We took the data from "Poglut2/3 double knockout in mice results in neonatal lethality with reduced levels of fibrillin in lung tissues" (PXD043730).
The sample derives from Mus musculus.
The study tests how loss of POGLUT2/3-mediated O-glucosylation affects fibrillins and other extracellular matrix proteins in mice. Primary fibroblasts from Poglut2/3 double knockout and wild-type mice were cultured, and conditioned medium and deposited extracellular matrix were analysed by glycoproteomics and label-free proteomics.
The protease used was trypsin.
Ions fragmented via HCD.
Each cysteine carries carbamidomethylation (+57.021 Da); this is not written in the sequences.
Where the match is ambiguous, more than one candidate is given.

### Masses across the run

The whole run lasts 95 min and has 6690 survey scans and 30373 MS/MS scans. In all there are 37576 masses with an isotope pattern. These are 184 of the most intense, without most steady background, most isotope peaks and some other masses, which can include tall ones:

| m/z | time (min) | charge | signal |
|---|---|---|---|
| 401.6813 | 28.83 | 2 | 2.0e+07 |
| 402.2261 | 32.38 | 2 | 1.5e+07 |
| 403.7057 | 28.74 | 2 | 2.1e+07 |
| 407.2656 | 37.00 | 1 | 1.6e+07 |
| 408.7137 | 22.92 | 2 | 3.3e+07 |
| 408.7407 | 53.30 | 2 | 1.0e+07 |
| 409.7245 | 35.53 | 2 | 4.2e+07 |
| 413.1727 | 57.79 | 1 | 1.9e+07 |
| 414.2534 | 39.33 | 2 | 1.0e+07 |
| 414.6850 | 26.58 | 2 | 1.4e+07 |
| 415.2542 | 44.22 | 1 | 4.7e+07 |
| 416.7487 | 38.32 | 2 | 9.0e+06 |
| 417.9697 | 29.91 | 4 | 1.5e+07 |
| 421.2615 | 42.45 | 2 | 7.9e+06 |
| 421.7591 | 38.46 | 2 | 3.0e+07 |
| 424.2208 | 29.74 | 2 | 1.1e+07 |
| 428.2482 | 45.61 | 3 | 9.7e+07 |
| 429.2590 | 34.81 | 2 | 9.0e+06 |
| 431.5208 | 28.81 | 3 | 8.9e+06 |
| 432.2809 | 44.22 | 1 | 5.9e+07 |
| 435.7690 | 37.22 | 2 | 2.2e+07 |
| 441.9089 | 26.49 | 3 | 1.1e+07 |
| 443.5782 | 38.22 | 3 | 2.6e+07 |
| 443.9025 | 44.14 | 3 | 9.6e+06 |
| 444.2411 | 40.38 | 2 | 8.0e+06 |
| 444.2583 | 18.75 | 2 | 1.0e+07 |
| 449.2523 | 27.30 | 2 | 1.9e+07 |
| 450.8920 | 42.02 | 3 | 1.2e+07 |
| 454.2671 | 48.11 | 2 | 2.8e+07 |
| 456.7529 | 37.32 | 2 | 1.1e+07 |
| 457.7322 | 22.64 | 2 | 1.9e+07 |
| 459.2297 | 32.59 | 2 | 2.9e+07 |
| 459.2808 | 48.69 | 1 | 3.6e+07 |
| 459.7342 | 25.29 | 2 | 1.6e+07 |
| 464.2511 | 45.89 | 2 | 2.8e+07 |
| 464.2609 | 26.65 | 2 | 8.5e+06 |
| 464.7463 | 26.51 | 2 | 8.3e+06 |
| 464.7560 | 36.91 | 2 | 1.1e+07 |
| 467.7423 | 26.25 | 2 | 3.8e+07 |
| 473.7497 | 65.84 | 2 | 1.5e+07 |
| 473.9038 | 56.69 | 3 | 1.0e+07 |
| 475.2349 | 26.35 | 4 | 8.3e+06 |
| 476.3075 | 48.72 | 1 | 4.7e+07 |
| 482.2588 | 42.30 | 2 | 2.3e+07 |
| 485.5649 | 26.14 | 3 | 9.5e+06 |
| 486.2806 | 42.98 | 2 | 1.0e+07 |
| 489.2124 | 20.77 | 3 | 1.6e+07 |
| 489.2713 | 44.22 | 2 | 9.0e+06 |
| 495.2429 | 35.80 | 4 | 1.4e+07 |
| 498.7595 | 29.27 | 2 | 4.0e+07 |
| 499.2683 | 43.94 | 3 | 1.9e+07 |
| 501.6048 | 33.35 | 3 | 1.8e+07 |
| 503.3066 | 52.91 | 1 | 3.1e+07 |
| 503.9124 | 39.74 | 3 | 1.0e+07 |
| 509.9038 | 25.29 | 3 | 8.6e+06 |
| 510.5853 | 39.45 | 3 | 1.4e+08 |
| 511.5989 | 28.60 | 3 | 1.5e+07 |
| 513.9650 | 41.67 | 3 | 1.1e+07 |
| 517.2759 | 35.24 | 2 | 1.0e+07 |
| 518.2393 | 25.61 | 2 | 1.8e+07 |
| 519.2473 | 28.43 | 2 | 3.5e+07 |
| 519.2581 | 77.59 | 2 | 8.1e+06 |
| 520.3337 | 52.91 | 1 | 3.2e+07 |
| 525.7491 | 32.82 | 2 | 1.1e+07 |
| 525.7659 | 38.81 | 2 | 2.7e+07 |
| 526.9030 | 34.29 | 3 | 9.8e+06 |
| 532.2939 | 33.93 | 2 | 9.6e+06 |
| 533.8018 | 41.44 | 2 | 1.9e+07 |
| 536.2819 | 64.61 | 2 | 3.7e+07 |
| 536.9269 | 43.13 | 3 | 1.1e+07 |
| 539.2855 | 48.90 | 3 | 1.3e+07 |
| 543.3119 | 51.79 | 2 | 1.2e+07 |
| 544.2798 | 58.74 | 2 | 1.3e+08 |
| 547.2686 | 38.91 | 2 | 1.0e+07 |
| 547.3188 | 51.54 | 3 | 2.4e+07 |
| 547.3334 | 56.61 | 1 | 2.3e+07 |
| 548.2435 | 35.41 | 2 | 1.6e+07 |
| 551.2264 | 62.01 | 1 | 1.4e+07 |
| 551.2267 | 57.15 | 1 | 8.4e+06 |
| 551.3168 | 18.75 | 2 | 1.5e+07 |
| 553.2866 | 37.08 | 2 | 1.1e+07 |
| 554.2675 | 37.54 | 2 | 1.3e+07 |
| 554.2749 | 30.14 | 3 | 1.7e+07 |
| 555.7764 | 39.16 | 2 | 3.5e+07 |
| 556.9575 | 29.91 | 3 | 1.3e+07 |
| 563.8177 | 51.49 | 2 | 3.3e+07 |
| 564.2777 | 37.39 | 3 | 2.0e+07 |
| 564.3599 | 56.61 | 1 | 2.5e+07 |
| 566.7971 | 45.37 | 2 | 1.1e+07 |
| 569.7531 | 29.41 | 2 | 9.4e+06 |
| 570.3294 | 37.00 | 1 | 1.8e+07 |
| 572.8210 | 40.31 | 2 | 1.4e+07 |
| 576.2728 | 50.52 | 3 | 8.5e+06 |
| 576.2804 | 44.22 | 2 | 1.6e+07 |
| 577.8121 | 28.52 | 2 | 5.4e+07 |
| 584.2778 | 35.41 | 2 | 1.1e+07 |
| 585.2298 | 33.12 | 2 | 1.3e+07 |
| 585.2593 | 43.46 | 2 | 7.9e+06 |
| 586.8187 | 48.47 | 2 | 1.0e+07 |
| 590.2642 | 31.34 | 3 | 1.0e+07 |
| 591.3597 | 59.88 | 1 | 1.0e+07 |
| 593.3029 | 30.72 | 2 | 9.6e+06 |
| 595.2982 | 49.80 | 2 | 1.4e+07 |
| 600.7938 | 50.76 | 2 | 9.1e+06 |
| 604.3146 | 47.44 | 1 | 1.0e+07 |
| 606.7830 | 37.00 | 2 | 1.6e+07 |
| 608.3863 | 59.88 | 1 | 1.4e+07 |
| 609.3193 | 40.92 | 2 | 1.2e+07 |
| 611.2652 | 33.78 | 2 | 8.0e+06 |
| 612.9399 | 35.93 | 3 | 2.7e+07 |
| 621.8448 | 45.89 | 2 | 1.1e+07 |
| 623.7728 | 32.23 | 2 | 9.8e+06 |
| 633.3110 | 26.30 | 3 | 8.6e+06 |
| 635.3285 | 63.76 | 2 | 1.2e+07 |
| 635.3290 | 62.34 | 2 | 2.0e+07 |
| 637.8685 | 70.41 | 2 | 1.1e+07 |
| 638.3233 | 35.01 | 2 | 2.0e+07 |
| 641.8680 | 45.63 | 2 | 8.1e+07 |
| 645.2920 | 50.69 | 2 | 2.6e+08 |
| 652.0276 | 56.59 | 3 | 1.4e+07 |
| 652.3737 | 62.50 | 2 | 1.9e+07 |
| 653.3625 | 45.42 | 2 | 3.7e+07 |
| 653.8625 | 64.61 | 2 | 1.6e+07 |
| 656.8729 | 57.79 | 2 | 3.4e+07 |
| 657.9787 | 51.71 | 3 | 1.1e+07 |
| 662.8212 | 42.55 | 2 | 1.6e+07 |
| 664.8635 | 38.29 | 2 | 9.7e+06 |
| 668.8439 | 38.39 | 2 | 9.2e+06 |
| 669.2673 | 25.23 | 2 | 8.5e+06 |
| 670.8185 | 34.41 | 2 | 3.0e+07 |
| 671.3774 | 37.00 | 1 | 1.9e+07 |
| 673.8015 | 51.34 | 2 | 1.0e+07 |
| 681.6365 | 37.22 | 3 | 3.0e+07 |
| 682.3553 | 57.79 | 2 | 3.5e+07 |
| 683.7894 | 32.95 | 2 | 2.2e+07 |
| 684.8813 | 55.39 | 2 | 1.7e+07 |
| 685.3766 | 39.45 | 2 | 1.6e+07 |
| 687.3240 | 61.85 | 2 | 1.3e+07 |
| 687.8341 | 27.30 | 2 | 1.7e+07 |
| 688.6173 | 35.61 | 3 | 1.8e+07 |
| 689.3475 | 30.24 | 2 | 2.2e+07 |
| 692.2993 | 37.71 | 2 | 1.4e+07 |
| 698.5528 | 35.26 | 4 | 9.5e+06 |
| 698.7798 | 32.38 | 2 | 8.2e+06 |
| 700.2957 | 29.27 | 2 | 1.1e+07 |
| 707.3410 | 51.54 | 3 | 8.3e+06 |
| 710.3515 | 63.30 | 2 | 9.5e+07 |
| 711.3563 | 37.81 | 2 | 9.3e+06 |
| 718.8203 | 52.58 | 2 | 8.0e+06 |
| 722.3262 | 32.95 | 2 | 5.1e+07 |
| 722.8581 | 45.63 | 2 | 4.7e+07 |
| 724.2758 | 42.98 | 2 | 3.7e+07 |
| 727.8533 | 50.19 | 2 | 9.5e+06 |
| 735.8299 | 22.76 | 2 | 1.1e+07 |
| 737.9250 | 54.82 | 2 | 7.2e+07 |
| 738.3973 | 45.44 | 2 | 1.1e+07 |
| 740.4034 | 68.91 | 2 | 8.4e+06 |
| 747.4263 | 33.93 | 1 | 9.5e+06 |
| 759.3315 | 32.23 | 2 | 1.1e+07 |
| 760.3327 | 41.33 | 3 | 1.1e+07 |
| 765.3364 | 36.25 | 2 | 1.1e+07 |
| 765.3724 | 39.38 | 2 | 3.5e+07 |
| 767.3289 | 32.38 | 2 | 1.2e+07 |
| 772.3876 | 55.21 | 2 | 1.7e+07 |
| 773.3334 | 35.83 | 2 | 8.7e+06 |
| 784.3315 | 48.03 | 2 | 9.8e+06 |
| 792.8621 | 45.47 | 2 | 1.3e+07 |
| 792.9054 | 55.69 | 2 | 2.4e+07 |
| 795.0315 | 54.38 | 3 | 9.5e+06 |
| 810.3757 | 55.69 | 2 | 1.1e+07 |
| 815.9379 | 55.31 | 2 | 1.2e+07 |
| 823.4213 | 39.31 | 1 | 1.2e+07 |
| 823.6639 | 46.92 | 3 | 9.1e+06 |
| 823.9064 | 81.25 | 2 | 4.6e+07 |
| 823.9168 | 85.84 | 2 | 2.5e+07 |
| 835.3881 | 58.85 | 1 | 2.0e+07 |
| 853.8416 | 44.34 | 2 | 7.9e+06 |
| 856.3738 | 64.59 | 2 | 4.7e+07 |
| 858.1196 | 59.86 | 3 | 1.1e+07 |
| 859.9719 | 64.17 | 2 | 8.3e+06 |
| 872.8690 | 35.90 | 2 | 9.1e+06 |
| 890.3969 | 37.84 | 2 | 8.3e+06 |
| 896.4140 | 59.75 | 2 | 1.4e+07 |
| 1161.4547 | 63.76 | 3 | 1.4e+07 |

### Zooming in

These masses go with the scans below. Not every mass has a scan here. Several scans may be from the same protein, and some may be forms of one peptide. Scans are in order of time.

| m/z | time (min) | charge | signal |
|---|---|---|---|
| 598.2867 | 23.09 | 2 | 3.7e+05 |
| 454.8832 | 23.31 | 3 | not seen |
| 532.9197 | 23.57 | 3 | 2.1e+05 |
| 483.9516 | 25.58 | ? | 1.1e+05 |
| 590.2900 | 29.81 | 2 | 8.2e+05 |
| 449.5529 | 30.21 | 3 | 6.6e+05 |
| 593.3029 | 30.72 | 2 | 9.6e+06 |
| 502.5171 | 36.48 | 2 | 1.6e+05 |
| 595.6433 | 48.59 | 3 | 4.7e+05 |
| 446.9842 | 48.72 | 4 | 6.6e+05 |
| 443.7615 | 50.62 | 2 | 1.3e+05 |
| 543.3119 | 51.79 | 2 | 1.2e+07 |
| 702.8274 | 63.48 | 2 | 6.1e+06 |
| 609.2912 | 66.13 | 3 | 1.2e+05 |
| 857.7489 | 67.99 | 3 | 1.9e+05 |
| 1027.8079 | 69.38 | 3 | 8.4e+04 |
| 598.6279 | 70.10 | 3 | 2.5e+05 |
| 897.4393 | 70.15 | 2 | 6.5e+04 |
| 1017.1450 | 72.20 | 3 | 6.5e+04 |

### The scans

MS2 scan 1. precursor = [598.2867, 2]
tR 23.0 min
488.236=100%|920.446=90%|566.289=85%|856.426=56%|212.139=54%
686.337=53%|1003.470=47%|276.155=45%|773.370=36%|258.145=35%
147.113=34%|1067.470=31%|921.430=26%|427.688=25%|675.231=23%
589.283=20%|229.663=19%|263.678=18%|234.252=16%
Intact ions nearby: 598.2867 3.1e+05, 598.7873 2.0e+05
Candidates:
1. KM(+15.99)FSPTPDEK | 99%
Peak identities: 147.113 y1; 276.155 y2; 488.236 y4; 589.283 y5; 686.337 y6; 773.370 y7; 1067.470 y9; 258.145 y2-H2O; 1003.470 y9-CH4SO; 212.139 b2-CH4SO; 856.426 b8-CH4SO; 566.289 parent-CH4SO^2+

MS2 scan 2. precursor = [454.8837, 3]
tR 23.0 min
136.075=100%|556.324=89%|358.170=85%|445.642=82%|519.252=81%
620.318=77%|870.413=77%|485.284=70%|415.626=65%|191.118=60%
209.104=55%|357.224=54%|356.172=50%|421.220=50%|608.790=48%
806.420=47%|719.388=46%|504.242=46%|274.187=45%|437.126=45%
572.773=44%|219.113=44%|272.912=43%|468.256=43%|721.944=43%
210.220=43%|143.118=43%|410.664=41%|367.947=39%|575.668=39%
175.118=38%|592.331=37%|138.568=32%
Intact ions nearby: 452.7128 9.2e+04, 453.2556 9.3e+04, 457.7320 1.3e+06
Candidates:
1. FAHHSYAQM(+15.99)VR | 99%
Peak identities: 175.118 y1; 274.187 y2; 421.220 y3; 620.318 y5; 870.413 y7; 504.242 y8^2+; 572.773 y9^2+; 219.113 b2; 356.172 b3; 357.224 y3-CH4SO; 485.284 y4-CH4SO; 719.388 y6-CH4SO; 806.420 y7-CH4SO; 191.118 a2; 136.075 imm. Y

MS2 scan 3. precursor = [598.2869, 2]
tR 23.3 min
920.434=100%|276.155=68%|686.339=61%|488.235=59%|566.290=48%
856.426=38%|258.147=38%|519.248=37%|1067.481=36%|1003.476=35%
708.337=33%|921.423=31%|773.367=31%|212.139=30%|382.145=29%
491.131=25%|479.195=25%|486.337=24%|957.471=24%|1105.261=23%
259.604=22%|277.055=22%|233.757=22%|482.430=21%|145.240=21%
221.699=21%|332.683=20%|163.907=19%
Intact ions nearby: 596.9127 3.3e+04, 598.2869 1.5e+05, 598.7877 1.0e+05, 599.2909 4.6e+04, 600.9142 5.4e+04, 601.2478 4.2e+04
The same precursor as scan 1 and at about the same time. The peaks in common include that scan's y2, y4, y6, y7 and y9.
Candidates:
1. KM(+15.99)FSPTPDEK | 99%
Peak identities: 276.155 y2; 488.235 y4; 686.339 y6; 773.367 y7; 1067.481 y9; 708.337 b6; 920.434 b8; 258.147 y2-H2O; 1003.476 y9-CH4SO; 212.139 b2-CH4SO; 856.426 b8-CH4SO; 566.290 parent-CH4SO^2+; 382.145 M(+15.99)FS internal; 479.195 M(+15.99)FSP internal

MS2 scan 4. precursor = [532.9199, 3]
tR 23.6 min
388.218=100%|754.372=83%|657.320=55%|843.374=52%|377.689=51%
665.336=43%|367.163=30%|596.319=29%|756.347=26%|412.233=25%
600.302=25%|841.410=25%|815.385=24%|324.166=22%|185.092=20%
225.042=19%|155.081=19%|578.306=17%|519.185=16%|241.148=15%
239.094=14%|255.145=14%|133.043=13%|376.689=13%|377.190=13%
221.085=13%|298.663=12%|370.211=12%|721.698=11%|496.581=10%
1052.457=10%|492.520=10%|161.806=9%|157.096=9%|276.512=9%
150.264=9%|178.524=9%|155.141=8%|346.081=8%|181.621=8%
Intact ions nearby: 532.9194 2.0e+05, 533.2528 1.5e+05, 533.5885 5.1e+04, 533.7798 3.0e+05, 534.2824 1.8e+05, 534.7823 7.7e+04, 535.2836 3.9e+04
Candidates:
1. ARPSPSCSPGPDPSGK | 99%
Peak identities: 388.218 y4; 600.302 y6; 657.320 y7; 754.372 y8; 377.689 y8^2+; 841.410 y9; 412.233 b4; 255.145 b5^2+; 596.319 b6; 298.663 b6^2+; 756.347 b7; 843.374 b8; 370.211 y4-H2O; 578.306 b6-H2O; 815.385 a8; 155.081 PG internal; 157.096 PS-CO internal; 185.092 PS internal; 367.163 PGPD internal; 133.043 imm. C(cam)

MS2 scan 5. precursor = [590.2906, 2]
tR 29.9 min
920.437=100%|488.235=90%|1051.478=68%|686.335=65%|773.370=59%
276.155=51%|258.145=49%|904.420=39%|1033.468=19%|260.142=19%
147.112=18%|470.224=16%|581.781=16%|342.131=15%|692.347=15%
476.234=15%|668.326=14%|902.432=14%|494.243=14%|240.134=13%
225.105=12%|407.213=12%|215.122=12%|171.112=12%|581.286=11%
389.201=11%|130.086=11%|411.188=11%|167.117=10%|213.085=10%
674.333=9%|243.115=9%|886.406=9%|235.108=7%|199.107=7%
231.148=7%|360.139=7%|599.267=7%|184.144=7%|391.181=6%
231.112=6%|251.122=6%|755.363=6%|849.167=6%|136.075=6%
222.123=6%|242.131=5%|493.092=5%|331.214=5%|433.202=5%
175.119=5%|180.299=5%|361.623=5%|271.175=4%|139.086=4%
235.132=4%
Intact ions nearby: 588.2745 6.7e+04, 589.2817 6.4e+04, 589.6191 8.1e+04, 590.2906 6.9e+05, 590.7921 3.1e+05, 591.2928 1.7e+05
Relative to scan 1, this peptide measures about 15.99 Da lighter. Recurring here: scan 1's y1, y2, y4, y6 and y7. Moved by the same mass: that scan's y9 to 1051.478.
Candidates:
1. KMFSPTPDEK | 99%
Peak identities: 147.112 y1; 276.155 y2; 391.181 y3; 488.235 y4; 686.335 y6; 773.370 y7; 920.437 y8; 1051.478 y9; 260.142 b2; 407.213 b3; 494.243 b4; 692.347 b6; 904.420 b8; 1033.468 b9; 130.086 y1-NH3; 258.145 y2-H2O; 470.224 y4-H2O; 668.326 y6-H2O; 755.363 y7-H2O; 902.432 y8-H2O; 242.131 b2-H2O; 243.115 b2-NH3; 389.201 b3-H2O; 476.234 b4-H2O; 674.333 b6-H2O; 886.406 b8-H2O; 581.286 parent-H2O^2+; 581.781 parent-NH3^2+; 171.112 PT-CO internal; 199.107 PT internal; 213.085 PD internal; 235.108 FS internal; 342.131 PDE internal; 411.188 PTPD internal

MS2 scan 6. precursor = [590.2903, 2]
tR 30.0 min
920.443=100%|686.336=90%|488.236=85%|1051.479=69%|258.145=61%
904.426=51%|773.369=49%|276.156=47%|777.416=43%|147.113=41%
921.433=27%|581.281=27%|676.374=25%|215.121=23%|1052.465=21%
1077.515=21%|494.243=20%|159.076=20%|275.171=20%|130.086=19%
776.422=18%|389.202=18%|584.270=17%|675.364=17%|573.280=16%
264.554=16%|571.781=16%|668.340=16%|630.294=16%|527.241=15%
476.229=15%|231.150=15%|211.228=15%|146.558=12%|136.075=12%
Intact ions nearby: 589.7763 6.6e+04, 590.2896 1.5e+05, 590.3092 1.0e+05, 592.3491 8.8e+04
The same precursor as scan 5 and at about the same time. Recurring here: that scan's b8, y1, y2, y4, y6, y7, y8 and y9.
Candidates:
1. KMFSPTPDEK | 99%
Peak identities: 147.113 y1; 276.156 y2; 488.236 y4; 686.336 y6; 773.369 y7; 920.443 y8; 1051.479 y9; 494.243 b4; 904.426 b8; 130.086 y1-NH3; 258.145 y2-H2O; 389.202 b3-H2O; 476.229 b4-H2O; 581.281 parent-H2O^2+

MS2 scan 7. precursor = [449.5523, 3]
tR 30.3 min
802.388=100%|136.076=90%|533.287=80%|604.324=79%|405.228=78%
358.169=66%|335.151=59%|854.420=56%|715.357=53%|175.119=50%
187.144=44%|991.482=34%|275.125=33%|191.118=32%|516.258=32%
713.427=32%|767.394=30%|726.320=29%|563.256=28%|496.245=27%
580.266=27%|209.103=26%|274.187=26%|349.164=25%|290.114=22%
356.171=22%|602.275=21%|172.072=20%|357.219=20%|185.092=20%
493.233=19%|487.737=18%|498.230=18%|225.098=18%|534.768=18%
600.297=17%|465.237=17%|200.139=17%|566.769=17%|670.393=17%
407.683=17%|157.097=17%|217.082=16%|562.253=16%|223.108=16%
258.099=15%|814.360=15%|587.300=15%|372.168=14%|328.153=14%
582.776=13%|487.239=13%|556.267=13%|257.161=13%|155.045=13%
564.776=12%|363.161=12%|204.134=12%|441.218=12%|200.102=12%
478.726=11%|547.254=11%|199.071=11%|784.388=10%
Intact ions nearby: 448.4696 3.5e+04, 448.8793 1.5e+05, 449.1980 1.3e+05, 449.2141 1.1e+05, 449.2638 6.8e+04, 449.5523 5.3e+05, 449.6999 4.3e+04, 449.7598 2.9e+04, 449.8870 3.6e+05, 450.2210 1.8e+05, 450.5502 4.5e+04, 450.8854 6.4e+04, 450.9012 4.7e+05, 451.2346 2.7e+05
Compared with scan 2, the neutral mass is about 15.99 Da lighter. Shared peaks include scan 2's b3, y1 and y2. Shifted by that mass, divided by the ion's charge: that scan's y3 to 405.228, y5 to 604.324, y7 to 854.420, y8^2+ to 496.245, y9^2+ to 564.776.
Candidates:
1. FAHHSYAQMVR | 99%
Peak identities: 175.119 y1; 274.187 y2; 405.228 y3; 533.287 y4; 604.324 y5; 767.394 y6; 854.420 y7; 991.482 y8; 496.245 y8^2+; 564.776 y9^2+; 600.297 y10^2+; 356.171 b3; 493.233 b4; 580.266 b5; 372.168 b6^2+; 814.360 b7; 407.683 b7^2+; 257.161 y2-NH3; 516.258 y4-NH3; 587.300 y5-NH3; 487.239 y8-H2O^2+; 487.737 y8-NH3^2+; 556.267 y9-NH3^2+; 562.253 b5-H2O; 363.161 b6-H2O^2+; 191.118 a2; 465.237 a4; 200.102 AQ internal; 209.103 AH internal; 225.098 HS internal; 275.125 HH internal; 136.076 imm. Y

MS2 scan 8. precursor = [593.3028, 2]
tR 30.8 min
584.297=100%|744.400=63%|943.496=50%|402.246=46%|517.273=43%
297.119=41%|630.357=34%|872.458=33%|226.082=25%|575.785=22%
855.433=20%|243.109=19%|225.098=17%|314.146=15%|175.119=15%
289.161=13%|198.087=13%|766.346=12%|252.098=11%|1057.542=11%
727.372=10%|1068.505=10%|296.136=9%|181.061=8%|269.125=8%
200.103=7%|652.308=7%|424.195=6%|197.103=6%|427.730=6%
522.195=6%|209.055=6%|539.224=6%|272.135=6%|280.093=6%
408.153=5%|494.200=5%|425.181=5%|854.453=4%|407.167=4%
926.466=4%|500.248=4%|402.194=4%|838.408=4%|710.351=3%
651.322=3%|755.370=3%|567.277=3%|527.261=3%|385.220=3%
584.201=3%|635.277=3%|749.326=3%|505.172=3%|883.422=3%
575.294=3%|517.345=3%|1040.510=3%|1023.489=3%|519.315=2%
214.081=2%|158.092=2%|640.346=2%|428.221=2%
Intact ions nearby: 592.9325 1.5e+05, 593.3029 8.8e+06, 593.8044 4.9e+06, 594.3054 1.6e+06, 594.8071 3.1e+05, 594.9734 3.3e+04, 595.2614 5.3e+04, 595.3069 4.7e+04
Candidates:
1. QNAQNLDLNR | 99%
Peak identities: 175.119 y1; 289.161 y2; 402.246 y3; 517.273 y4; 630.357 y5; 744.400 y6; 872.458 y7; 943.496 y8; 1057.542 y9; 243.109 b2; 314.146 b3; 158.092 y1-NH3; 272.135 y2-NH3; 385.220 y3-NH3; 500.248 y4-NH3; 727.372 y6-NH3; 854.453 y7-H2O; 855.433 y7-NH3; 427.730 y7-H2O^2+; 428.221 y7-NH3^2+; 926.466 y8-NH3; 1040.510 y9-NH3; 225.098 b2-H2O; 226.082 b2-NH3; 296.136 b3-H2O; 297.119 b3-NH3; 424.195 b4-H2O; 425.181 b4-NH3; 539.224 b5-NH3; 651.322 b6-H2O; 652.308 b6-NH3; 766.346 b7-H2O; 584.297 parent-H2O^2+; 200.103 AQ internal

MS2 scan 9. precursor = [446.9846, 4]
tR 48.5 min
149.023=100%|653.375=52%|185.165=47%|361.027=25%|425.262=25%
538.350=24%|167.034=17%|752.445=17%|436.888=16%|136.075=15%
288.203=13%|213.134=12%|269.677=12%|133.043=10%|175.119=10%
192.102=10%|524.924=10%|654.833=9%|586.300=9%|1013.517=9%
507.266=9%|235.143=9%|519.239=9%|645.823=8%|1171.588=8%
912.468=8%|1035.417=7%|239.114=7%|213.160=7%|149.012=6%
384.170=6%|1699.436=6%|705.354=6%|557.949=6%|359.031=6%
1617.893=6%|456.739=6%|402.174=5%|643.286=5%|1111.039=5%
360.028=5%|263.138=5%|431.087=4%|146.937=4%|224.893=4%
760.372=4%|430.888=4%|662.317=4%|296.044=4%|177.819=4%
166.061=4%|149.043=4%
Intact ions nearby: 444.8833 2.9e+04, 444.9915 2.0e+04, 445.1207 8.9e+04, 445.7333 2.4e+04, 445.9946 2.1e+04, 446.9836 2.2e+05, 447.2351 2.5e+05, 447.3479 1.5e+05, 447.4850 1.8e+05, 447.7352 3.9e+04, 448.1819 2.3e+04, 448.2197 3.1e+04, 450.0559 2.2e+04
Candidates:
1. LVYTHSATCVDLHLR | 99%
Peak identities: 175.119 y1; 288.203 y2; 425.262 y3; 213.134 y3^2+; 538.350 y4; 269.677 y4^2+; 653.375 y5; 752.445 y6; 912.468 y7; 456.739 y7^2+; 1013.517 y8; 507.266 y8^2+; 1171.588 y10; 586.300 y10^2+; 654.833 y11^2+; 436.888 y11^3+; 705.354 y12^2+; 524.924 y13^3+; 557.949 y14^3+; 213.160 b2; 645.823 y11-H2O^2+; 185.165 a2; 235.143 VY-CO internal; 239.114 TH internal; 263.138 VY internal; 384.170 YTH-H2O internal; 402.174 YTH internal; 133.043 imm. C(cam); 136.075 imm. Y

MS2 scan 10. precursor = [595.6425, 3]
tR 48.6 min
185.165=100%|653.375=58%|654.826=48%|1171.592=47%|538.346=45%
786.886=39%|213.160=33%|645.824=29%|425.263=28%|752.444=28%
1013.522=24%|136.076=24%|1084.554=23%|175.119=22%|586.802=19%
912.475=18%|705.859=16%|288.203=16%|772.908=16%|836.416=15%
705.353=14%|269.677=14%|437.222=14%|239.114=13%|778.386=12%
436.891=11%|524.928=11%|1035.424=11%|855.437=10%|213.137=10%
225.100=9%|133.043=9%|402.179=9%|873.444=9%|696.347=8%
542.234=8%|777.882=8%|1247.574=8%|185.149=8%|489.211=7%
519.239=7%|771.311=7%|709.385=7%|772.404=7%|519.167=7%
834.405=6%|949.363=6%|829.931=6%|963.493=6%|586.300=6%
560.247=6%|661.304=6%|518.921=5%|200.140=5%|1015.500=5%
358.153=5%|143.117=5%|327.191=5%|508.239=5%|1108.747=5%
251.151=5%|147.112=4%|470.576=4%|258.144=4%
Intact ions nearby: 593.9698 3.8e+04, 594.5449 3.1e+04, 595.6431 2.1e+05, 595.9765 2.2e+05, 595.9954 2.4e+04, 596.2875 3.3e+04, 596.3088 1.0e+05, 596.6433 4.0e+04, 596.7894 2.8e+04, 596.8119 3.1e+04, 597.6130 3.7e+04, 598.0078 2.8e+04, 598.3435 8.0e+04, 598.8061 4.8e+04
The same neutral mass as scan 9, at another charge and at about the same time. Recurring here: that scan's y6, y7, y8, y10, y10^2+, y11^2+, y12^2+ and y13^3+.
Candidates:
1. LVYTHSATCVDLHLR | 99%
Peak identities: 175.119 y1; 288.203 y2; 425.263 y3; 213.137 y3^2+; 538.346 y4; 269.677 y4^2+; 653.375 y5; 327.191 y5^2+; 752.444 y6; 912.475 y7; 1013.522 y8; 1084.554 y9; 1171.592 y10; 586.300 y10^2+; 654.826 y11^2+; 705.353 y12^2+; 786.886 y13^2+; 524.928 y13^3+; 836.416 y14^2+; 213.160 b2; 772.404 b7; 873.444 b8; 437.222 b8^2+; 1247.574 b11; 645.824 y11-H2O^2+; 696.347 y12-H2O^2+; 777.882 y13-H2O^2+; 855.437 b8-H2O; 508.239 b9-H2O^2+; 185.165 a2; 225.100 HS internal; 239.114 TH internal; 251.151 LH internal; 402.179 YTH internal; 489.211 YTHS internal; 133.043 imm. C(cam); 136.076 imm. Y; 705.859 y12^2+ iso1; 778.386 y13-H2O^2+ iso1

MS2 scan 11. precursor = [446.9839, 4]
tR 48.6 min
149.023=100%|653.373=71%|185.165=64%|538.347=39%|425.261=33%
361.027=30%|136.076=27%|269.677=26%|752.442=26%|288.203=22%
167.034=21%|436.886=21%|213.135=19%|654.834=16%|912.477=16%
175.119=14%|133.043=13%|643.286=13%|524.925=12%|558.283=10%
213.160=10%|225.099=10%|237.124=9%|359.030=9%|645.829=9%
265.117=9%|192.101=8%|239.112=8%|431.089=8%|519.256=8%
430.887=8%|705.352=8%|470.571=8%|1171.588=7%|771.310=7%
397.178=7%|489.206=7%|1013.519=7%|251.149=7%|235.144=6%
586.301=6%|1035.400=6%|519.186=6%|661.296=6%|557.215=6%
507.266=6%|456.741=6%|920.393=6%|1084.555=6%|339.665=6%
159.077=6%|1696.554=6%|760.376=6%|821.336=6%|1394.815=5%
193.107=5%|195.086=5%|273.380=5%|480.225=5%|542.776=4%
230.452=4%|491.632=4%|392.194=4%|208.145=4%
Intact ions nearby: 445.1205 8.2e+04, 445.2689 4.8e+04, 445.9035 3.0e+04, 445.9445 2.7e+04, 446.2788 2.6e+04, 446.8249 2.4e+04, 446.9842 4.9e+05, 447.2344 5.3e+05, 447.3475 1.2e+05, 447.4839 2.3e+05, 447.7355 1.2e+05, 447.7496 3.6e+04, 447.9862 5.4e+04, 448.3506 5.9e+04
Same neutral mass as scan 10, in a different charge state and at about the same time. Recurring here: that scan's y7, y8, y9, y10, y10^2+, y11^2+, y12^2+ and y13^3+.
Candidates:
1. LVYTHSATCVDLHLR | 99%
Peak identities: 175.119 y1; 288.203 y2; 425.261 y3; 213.135 y3^2+; 538.347 y4; 269.677 y4^2+; 653.373 y5; 752.442 y6; 912.477 y7; 456.741 y7^2+; 1013.519 y8; 507.266 y8^2+; 1084.555 y9; 542.776 y9^2+; 1171.588 y10; 586.301 y10^2+; 654.834 y11^2+; 436.886 y11^3+; 705.352 y12^2+; 470.571 y12^3+; 524.925 y13^3+; 213.160 b2; 645.829 y11-H2O^2+; 185.165 a2; 159.077 SA internal; 225.099 HS internal; 237.124 YT-CO internal; 239.112 TH internal; 251.149 LH internal; 265.117 YT internal; 489.206 YTHS internal; 133.043 imm. C(cam); 136.076 imm. Y

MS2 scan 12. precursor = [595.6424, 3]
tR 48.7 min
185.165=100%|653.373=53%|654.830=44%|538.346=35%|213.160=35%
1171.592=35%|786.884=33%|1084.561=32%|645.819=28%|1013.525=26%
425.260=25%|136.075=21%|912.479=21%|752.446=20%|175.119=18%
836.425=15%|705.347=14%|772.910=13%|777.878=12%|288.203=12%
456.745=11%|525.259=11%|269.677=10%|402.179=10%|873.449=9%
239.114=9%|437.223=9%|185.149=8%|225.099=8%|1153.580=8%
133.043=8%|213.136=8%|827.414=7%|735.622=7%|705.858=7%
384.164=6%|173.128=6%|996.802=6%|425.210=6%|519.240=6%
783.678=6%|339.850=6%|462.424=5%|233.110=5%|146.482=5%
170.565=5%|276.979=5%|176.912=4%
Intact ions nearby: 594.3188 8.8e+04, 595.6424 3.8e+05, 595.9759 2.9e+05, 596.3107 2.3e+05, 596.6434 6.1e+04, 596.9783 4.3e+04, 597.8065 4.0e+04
The same precursor as scan 10 and at about the same time. Shared peaks include that scan's y7, y8, y9, y10, y11^2+, y12^2+, y13^2+ and y14^2+.
Candidates:
1. LVYTHSATCVDLHLR | 99%
Peak identities: 175.119 y1; 288.203 y2; 425.260 y3; 213.136 y3^2+; 538.346 y4; 269.677 y4^2+; 653.373 y5; 752.446 y6; 912.479 y7; 456.745 y7^2+; 1013.525 y8; 1084.561 y9; 1171.592 y10; 654.830 y11^2+; 705.347 y12^2+; 786.884 y13^2+; 836.425 y14^2+; 213.160 b2; 873.449 b8; 437.223 b8^2+; 1153.580 y10-H2O; 645.819 y11-H2O^2+; 777.878 y13-H2O^2+; 827.414 y14-H2O^2+; 185.165 a2; 225.099 HS internal; 239.114 TH internal; 402.179 YTH internal; 133.043 imm. C(cam); 136.075 imm. Y

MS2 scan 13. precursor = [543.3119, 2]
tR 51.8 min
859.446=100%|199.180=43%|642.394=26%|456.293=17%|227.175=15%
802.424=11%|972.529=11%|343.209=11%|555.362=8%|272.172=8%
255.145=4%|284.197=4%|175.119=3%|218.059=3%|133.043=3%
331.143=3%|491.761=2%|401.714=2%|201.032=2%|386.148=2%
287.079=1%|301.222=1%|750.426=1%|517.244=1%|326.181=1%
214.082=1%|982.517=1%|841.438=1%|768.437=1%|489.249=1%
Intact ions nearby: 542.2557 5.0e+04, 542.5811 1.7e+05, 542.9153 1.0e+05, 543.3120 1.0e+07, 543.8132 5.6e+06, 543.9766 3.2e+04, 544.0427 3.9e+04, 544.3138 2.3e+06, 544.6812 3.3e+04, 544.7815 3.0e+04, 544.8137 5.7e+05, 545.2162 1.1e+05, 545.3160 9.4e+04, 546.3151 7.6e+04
Candidates:
1. LLGCSVLAPR | 99%
Peak identities: 175.119 y1; 272.172 y2; 343.209 y3; 456.293 y4; 555.362 y5; 642.394 y6; 802.424 y7; 401.714 y7^2+; 859.446 y8; 972.529 y9; 227.175 b2; 284.197 b3; 255.145 y2-NH3; 326.181 y3-NH3; 841.438 y8-H2O; 199.180 a2; 218.059 GC internal; 331.143 LGC internal; 133.043 imm. C(cam)

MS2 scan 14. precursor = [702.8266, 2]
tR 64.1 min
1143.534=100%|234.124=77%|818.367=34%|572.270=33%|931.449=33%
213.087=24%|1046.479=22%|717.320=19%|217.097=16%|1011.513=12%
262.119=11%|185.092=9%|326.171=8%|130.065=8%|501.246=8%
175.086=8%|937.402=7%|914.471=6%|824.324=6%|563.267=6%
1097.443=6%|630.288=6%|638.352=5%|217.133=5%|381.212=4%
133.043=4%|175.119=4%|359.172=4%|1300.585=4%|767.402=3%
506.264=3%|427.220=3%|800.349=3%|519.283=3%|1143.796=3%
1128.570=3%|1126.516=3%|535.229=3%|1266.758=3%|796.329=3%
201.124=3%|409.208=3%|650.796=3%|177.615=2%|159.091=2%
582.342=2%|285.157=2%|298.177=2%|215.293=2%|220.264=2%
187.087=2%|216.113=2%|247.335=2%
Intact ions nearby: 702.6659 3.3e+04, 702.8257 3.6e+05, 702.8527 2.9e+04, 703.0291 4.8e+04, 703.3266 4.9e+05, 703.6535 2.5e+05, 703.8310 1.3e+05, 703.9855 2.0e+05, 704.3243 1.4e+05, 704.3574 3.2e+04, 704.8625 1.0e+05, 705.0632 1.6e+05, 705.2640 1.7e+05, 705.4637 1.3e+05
Candidates:
1. NFPDLTSEYYR | 99%
Peak identities: 175.119 y1; 501.246 y3; 630.288 y4; 717.320 y5; 818.367 y6; 931.449 y7; 1046.479 y8; 1143.534 y9; 572.270 y9^2+; 262.119 b2; 359.172 b3; 1126.516 y9-NH3; 563.267 y9-H2O^2+; 234.124 a2; 185.092 PD-CO internal; 213.087 PD internal; 326.171 PDL internal; 427.220 PDLT internal

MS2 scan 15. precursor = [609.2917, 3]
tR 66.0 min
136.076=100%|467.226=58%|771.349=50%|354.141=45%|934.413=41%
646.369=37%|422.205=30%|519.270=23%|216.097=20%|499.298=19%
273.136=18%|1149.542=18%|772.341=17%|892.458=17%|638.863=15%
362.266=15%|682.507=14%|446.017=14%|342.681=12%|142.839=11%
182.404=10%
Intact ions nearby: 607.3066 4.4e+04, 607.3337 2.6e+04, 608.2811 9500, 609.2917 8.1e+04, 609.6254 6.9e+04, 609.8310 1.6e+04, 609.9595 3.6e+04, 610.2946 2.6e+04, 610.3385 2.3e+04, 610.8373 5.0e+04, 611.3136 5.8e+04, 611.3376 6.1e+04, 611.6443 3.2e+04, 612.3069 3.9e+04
Candidates:
1. TDHIPISQYYWW(+31.99)GK | 40%
Peak identities: 422.205 y3; 771.349 y5; 934.413 y6; 354.141 b3; 467.226 b4; 892.458 b8; 216.097 SQ internal; 136.076 imm. Y

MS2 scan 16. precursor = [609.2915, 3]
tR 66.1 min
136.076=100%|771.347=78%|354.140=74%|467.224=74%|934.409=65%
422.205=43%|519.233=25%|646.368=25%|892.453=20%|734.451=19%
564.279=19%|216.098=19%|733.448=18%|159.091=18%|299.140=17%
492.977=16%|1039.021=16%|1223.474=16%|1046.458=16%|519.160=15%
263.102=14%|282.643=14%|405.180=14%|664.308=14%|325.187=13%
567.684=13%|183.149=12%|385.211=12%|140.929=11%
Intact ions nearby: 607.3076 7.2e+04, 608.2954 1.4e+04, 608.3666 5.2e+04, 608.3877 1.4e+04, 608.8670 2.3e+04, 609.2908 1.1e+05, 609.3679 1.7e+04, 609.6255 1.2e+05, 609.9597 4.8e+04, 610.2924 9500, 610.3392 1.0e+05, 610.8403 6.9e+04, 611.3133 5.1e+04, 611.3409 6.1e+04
Candidates:
1. TDHIPISQYYWW(+31.99)GK | 40%
Peak identities: 422.205 y3; 771.347 y5; 934.409 y6; 354.140 b3; 467.224 b4; 564.279 b5; 282.643 b5^2+; 892.453 b8; 405.180 y3-NH3; 216.098 SQ internal; 136.076 imm. Y; 159.091 imm. W

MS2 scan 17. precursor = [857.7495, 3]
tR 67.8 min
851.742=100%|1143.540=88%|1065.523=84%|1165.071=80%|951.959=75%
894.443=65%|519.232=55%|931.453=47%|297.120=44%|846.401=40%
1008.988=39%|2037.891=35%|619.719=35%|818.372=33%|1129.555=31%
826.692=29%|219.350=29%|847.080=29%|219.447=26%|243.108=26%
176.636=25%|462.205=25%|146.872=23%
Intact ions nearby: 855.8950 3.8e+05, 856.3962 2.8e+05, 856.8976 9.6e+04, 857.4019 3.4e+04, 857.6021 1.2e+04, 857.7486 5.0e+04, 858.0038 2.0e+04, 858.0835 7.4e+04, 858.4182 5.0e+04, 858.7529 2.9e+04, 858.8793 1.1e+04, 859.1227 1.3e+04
Compared with scan 14, the neutral mass is about 1166.59 Da heavier. Recurring here: scan 14's y6, y7 and y9.
Candidates:
1. QNAQNLDLNRNFPDLTSEYYR | 90%
Peak identities: 818.372 y6; 931.453 y7; 1143.540 y9; 894.443 y14^2+; 951.959 y15^2+; 1065.523 y17^2+; 1129.555 y18^2+; 1165.071 y19^2+; 243.108 b2; 297.120 b3-NH3; 851.742 parent-H2O^3+

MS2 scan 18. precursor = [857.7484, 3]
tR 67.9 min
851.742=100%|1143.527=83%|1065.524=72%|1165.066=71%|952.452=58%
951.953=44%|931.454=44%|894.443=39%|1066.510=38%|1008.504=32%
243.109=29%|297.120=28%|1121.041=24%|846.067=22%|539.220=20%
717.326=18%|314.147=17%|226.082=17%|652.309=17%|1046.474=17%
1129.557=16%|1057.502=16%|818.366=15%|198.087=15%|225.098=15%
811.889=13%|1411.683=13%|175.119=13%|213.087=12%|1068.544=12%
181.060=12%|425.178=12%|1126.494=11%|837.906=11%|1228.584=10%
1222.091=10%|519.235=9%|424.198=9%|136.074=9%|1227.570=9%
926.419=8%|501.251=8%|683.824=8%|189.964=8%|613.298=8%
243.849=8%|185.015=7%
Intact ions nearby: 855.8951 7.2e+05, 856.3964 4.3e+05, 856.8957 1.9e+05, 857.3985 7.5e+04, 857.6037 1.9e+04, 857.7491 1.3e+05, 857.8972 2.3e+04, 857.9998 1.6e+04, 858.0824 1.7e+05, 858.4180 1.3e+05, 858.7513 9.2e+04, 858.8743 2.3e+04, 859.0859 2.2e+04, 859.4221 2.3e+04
The same precursor as scan 17 and at about the same time. Recurring here: that scan's y6, y7, y9, y14^2+, y15^2+, y17^2+, y18^2+ and y19^2+.
Candidates:
1. QNAQNLDLNRNFPDLTSEYYR | 99%
Peak identities: 175.119 y1; 501.251 y3; 717.326 y5; 818.366 y6; 931.454 y7; 1046.474 y8; 1143.527 y9; 837.906 y13^2+; 894.443 y14^2+; 951.953 y15^2+; 1008.504 y16^2+; 1065.524 y17^2+; 1129.557 y18^2+; 1165.066 y19^2+; 1222.091 y20^2+; 243.109 b2; 314.147 b3; 1126.494 y9-NH3; 1121.041 y18-NH3^2+; 225.098 b2-H2O; 226.082 b2-NH3; 297.120 b3-NH3; 424.198 b4-H2O; 425.178 b4-NH3; 539.220 b5-NH3; 652.309 b6-NH3; 1411.683 b12-NH3; 811.889 b14-H2O^2+; 851.742 parent-H2O^3+; 213.087 PD internal; 136.074 imm. Y; 952.452 y15^2+ iso1

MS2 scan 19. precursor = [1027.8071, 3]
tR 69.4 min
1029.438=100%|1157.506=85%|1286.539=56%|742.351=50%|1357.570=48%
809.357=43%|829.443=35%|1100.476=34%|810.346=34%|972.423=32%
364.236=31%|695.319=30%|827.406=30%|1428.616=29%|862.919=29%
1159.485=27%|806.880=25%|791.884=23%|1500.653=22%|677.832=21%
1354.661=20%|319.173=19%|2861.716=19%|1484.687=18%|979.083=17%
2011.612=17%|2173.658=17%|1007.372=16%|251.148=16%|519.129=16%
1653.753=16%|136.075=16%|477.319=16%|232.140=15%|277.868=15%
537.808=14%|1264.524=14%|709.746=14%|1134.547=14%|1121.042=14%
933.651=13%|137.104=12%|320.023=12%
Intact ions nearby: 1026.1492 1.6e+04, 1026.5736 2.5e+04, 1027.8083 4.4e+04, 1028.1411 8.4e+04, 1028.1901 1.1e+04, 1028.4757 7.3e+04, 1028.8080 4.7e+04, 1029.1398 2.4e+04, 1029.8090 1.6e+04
Candidates:
1. IHLLPSM(+15.99)NPDGYEVAAAEGAGYNGW(+31.99)TSGR | 65%
2. IHLLP(+15.99)SMNPDGYEVAAAEGAGYNGW(+31.99)TSGR | 10%
3. IHLLPSMNP(+15.99)DGYEVAAAEGAGYNGW(+31.99)TSGR | 10%
Peak identities (first sequence): 232.140 y2; 319.173 y3; 695.319 y6; 809.357 y7; 972.423 y8; 1029.438 y9; 1100.476 y10; 1157.506 y11; 1286.539 y12; 1357.570 y13; 1428.616 y14; 1484.687 y28^2+; 251.148 b2; 364.236 b3; 477.319 b4; 1134.547 b10; 1354.661 b12; 677.832 b12^2+; 742.351 b13^2+; 791.884 b14^2+; 827.406 b15^2+; 862.919 b16^2+; 136.075 imm. Y

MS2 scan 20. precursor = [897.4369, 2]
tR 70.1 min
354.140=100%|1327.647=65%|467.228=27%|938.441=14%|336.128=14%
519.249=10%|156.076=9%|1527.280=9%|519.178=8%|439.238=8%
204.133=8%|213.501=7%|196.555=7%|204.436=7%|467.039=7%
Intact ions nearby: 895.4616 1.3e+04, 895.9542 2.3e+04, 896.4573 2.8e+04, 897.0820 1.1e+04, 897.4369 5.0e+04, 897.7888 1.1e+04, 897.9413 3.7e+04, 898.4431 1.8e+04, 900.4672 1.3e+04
Candidates:
1. TDHIPISQYYWWGK | 60%
Peak identities: 204.133 y2; 1327.647 y10; 354.140 b3; 467.228 b4; 336.128 b3-H2O; 519.249 b9-H2O^2+

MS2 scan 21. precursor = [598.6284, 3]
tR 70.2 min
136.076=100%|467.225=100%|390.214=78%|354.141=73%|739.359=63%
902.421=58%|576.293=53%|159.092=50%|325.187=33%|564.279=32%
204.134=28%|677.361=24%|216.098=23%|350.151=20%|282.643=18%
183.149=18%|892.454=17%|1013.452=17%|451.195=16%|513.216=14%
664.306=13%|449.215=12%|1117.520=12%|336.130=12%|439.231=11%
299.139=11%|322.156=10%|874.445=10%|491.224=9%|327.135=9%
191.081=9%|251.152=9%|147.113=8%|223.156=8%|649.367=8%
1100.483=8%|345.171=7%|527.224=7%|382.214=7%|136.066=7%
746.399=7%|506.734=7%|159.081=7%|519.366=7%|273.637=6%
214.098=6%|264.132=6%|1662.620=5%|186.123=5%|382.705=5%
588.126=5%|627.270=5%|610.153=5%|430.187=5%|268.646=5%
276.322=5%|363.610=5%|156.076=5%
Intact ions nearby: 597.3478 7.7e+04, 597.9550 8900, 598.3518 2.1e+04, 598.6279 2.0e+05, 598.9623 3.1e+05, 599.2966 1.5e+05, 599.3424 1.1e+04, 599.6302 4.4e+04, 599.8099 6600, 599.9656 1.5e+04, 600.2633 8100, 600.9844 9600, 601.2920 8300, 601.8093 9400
Candidates:
1. TDHIPISQYYWWGK | 99%
Peak identities: 147.113 y1; 204.134 y2; 390.214 y3; 576.293 y4; 739.359 y5; 902.421 y6; 1117.520 y8; 354.141 b3; 467.225 b4; 564.279 b5; 282.643 b5^2+; 677.361 b6; 382.705 b7^2+; 892.454 b8; 186.123 y2-H2O; 1013.452 y7-NH3; 1100.483 y8-NH3; 336.130 b3-H2O; 449.215 b4-H2O; 273.637 b5-H2O^2+; 874.445 b8-H2O; 439.231 a4; 649.367 a6; 216.098 SQ internal; 223.156 HI-CO internal; 251.152 HI internal; 299.139 YY-CO internal; 322.156 YW-CO internal; 327.135 YY internal; 350.151 YW internal; 430.187 WWG internal; 513.216 YYW internal; 136.076 imm. Y; 159.092 imm. W

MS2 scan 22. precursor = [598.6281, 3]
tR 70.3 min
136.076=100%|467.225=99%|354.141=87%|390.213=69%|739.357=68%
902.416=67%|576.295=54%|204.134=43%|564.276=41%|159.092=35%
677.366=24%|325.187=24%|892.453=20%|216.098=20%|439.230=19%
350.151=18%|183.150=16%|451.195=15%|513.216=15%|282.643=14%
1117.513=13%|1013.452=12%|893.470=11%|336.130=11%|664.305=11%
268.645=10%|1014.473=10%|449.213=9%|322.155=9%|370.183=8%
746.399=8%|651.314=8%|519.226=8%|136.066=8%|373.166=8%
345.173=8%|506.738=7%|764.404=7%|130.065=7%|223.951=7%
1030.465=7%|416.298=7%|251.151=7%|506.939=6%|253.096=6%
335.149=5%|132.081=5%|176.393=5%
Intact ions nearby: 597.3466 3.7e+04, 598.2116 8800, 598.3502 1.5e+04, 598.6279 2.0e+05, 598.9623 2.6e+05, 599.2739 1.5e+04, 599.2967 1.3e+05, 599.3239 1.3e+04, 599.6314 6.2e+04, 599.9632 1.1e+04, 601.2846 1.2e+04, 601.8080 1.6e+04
The same precursor as scan 21 and at about the same time. Recurring here: that scan's b6, b8, y2, y3, y4, y5, y6 and y8.
Candidates:
1. TDHIPISQYYWWGK | 99%
Peak identities: 204.134 y2; 390.213 y3; 576.295 y4; 739.357 y5; 370.183 y5^2+; 902.416 y6; 1117.513 y8; 354.141 b3; 467.225 b4; 564.276 b5; 282.643 b5^2+; 677.366 b6; 892.453 b8; 1013.452 y7-NH3; 336.130 b3-H2O; 449.213 b4-H2O; 439.230 a4; 216.098 SQ internal; 251.151 HI internal; 322.155 YW-CO internal; 345.173 WW-CO internal; 350.151 YW internal; 373.166 WW internal; 513.216 YYW internal; 136.076 imm. Y; 159.092 imm. W

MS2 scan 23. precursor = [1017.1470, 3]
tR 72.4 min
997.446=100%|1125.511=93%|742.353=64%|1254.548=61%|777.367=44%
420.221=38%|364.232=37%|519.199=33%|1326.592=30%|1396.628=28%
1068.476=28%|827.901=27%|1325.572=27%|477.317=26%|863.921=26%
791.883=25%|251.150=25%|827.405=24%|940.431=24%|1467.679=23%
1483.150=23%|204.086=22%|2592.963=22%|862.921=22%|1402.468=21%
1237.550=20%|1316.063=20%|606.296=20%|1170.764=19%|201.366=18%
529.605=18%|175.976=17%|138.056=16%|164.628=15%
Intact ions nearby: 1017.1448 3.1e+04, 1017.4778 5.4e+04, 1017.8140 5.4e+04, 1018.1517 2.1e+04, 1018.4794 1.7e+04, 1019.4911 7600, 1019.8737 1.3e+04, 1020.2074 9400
Candidates:
1. IHLLPSM(+15.99)NPDGYEVAAAEGAGYNGWTSGR | 99%
Peak identities: 420.221 y4; 606.296 y5; 777.367 y7; 940.431 y8; 997.446 y9; 1068.476 y10; 1125.511 y11; 1254.548 y12; 1325.572 y13; 1396.628 y14; 1467.679 y15; 251.150 b2; 364.232 b3; 477.317 b4; 742.353 b13^2+; 791.883 b14^2+; 827.405 b15^2+; 862.921 b16^2+; 827.901 b15^2+ iso1

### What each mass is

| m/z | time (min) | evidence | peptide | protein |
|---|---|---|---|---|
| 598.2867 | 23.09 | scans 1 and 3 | KM(+15.99)FSPTPDEK | Cpz |
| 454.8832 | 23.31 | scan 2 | FAHHSYAQM(+15.99)VR | Cpz |
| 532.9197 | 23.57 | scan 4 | ARPSPSCSPGPDPSGK | Cpz |
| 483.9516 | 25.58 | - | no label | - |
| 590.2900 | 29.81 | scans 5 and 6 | KMFSPTPDEK | Cpz |
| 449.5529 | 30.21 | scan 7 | FAHHSYAQMVR | Cpz |
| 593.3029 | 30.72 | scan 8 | QNAQNLDLNR | Cpz |
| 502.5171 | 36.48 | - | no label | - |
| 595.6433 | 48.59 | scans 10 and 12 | LVYTHSATCVDLHLR | Cpz |
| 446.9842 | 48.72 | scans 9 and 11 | LVYTHSATCVDLHLR | Cpz |
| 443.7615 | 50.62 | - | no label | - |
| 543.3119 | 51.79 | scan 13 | LLGCSVLAPR | Cpz |
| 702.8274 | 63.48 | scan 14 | NFPDLTSEYYR | Cpz |
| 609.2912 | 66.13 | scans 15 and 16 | TDHIPISQYYWW(+31.99)GK (only a guess) | Cpz, if the peptide is right |
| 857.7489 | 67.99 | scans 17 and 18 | QNAQNLDLNRNFPDLTSEYYR | Cpz |
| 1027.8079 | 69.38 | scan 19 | IHLLPSM(+15.99)NPDGYEVAAAEGAGYNGW(+31.99)TSGR (site uncertain) | Cpz |
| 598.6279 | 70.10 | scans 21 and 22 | TDHIPISQYYWWGK | Cpz |
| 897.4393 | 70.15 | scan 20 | TDHIPISQYYWWGK (uncertain) | Cpz, if the peptide is right |
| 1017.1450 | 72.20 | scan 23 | IHLLPSM(+15.99)NPDGYEVAAAEGAGYNGWTSGR | Cpz |

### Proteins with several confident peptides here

- Scans 1, 2, 3, 4, 5, 6, 7, 8, 9, 10, 11, 12, 13, 14, 17, 18, 19, 21, 22 and 23: 10 peptides of Carboxypeptidase Z (Cpz, Q8R4V4). These scans cover residues 21-36, 40-54, 104-113, 190-200, 290-339, 348-361 and 405-414 of its 654 residues. Scans 15, 16 and 20 may belong here too.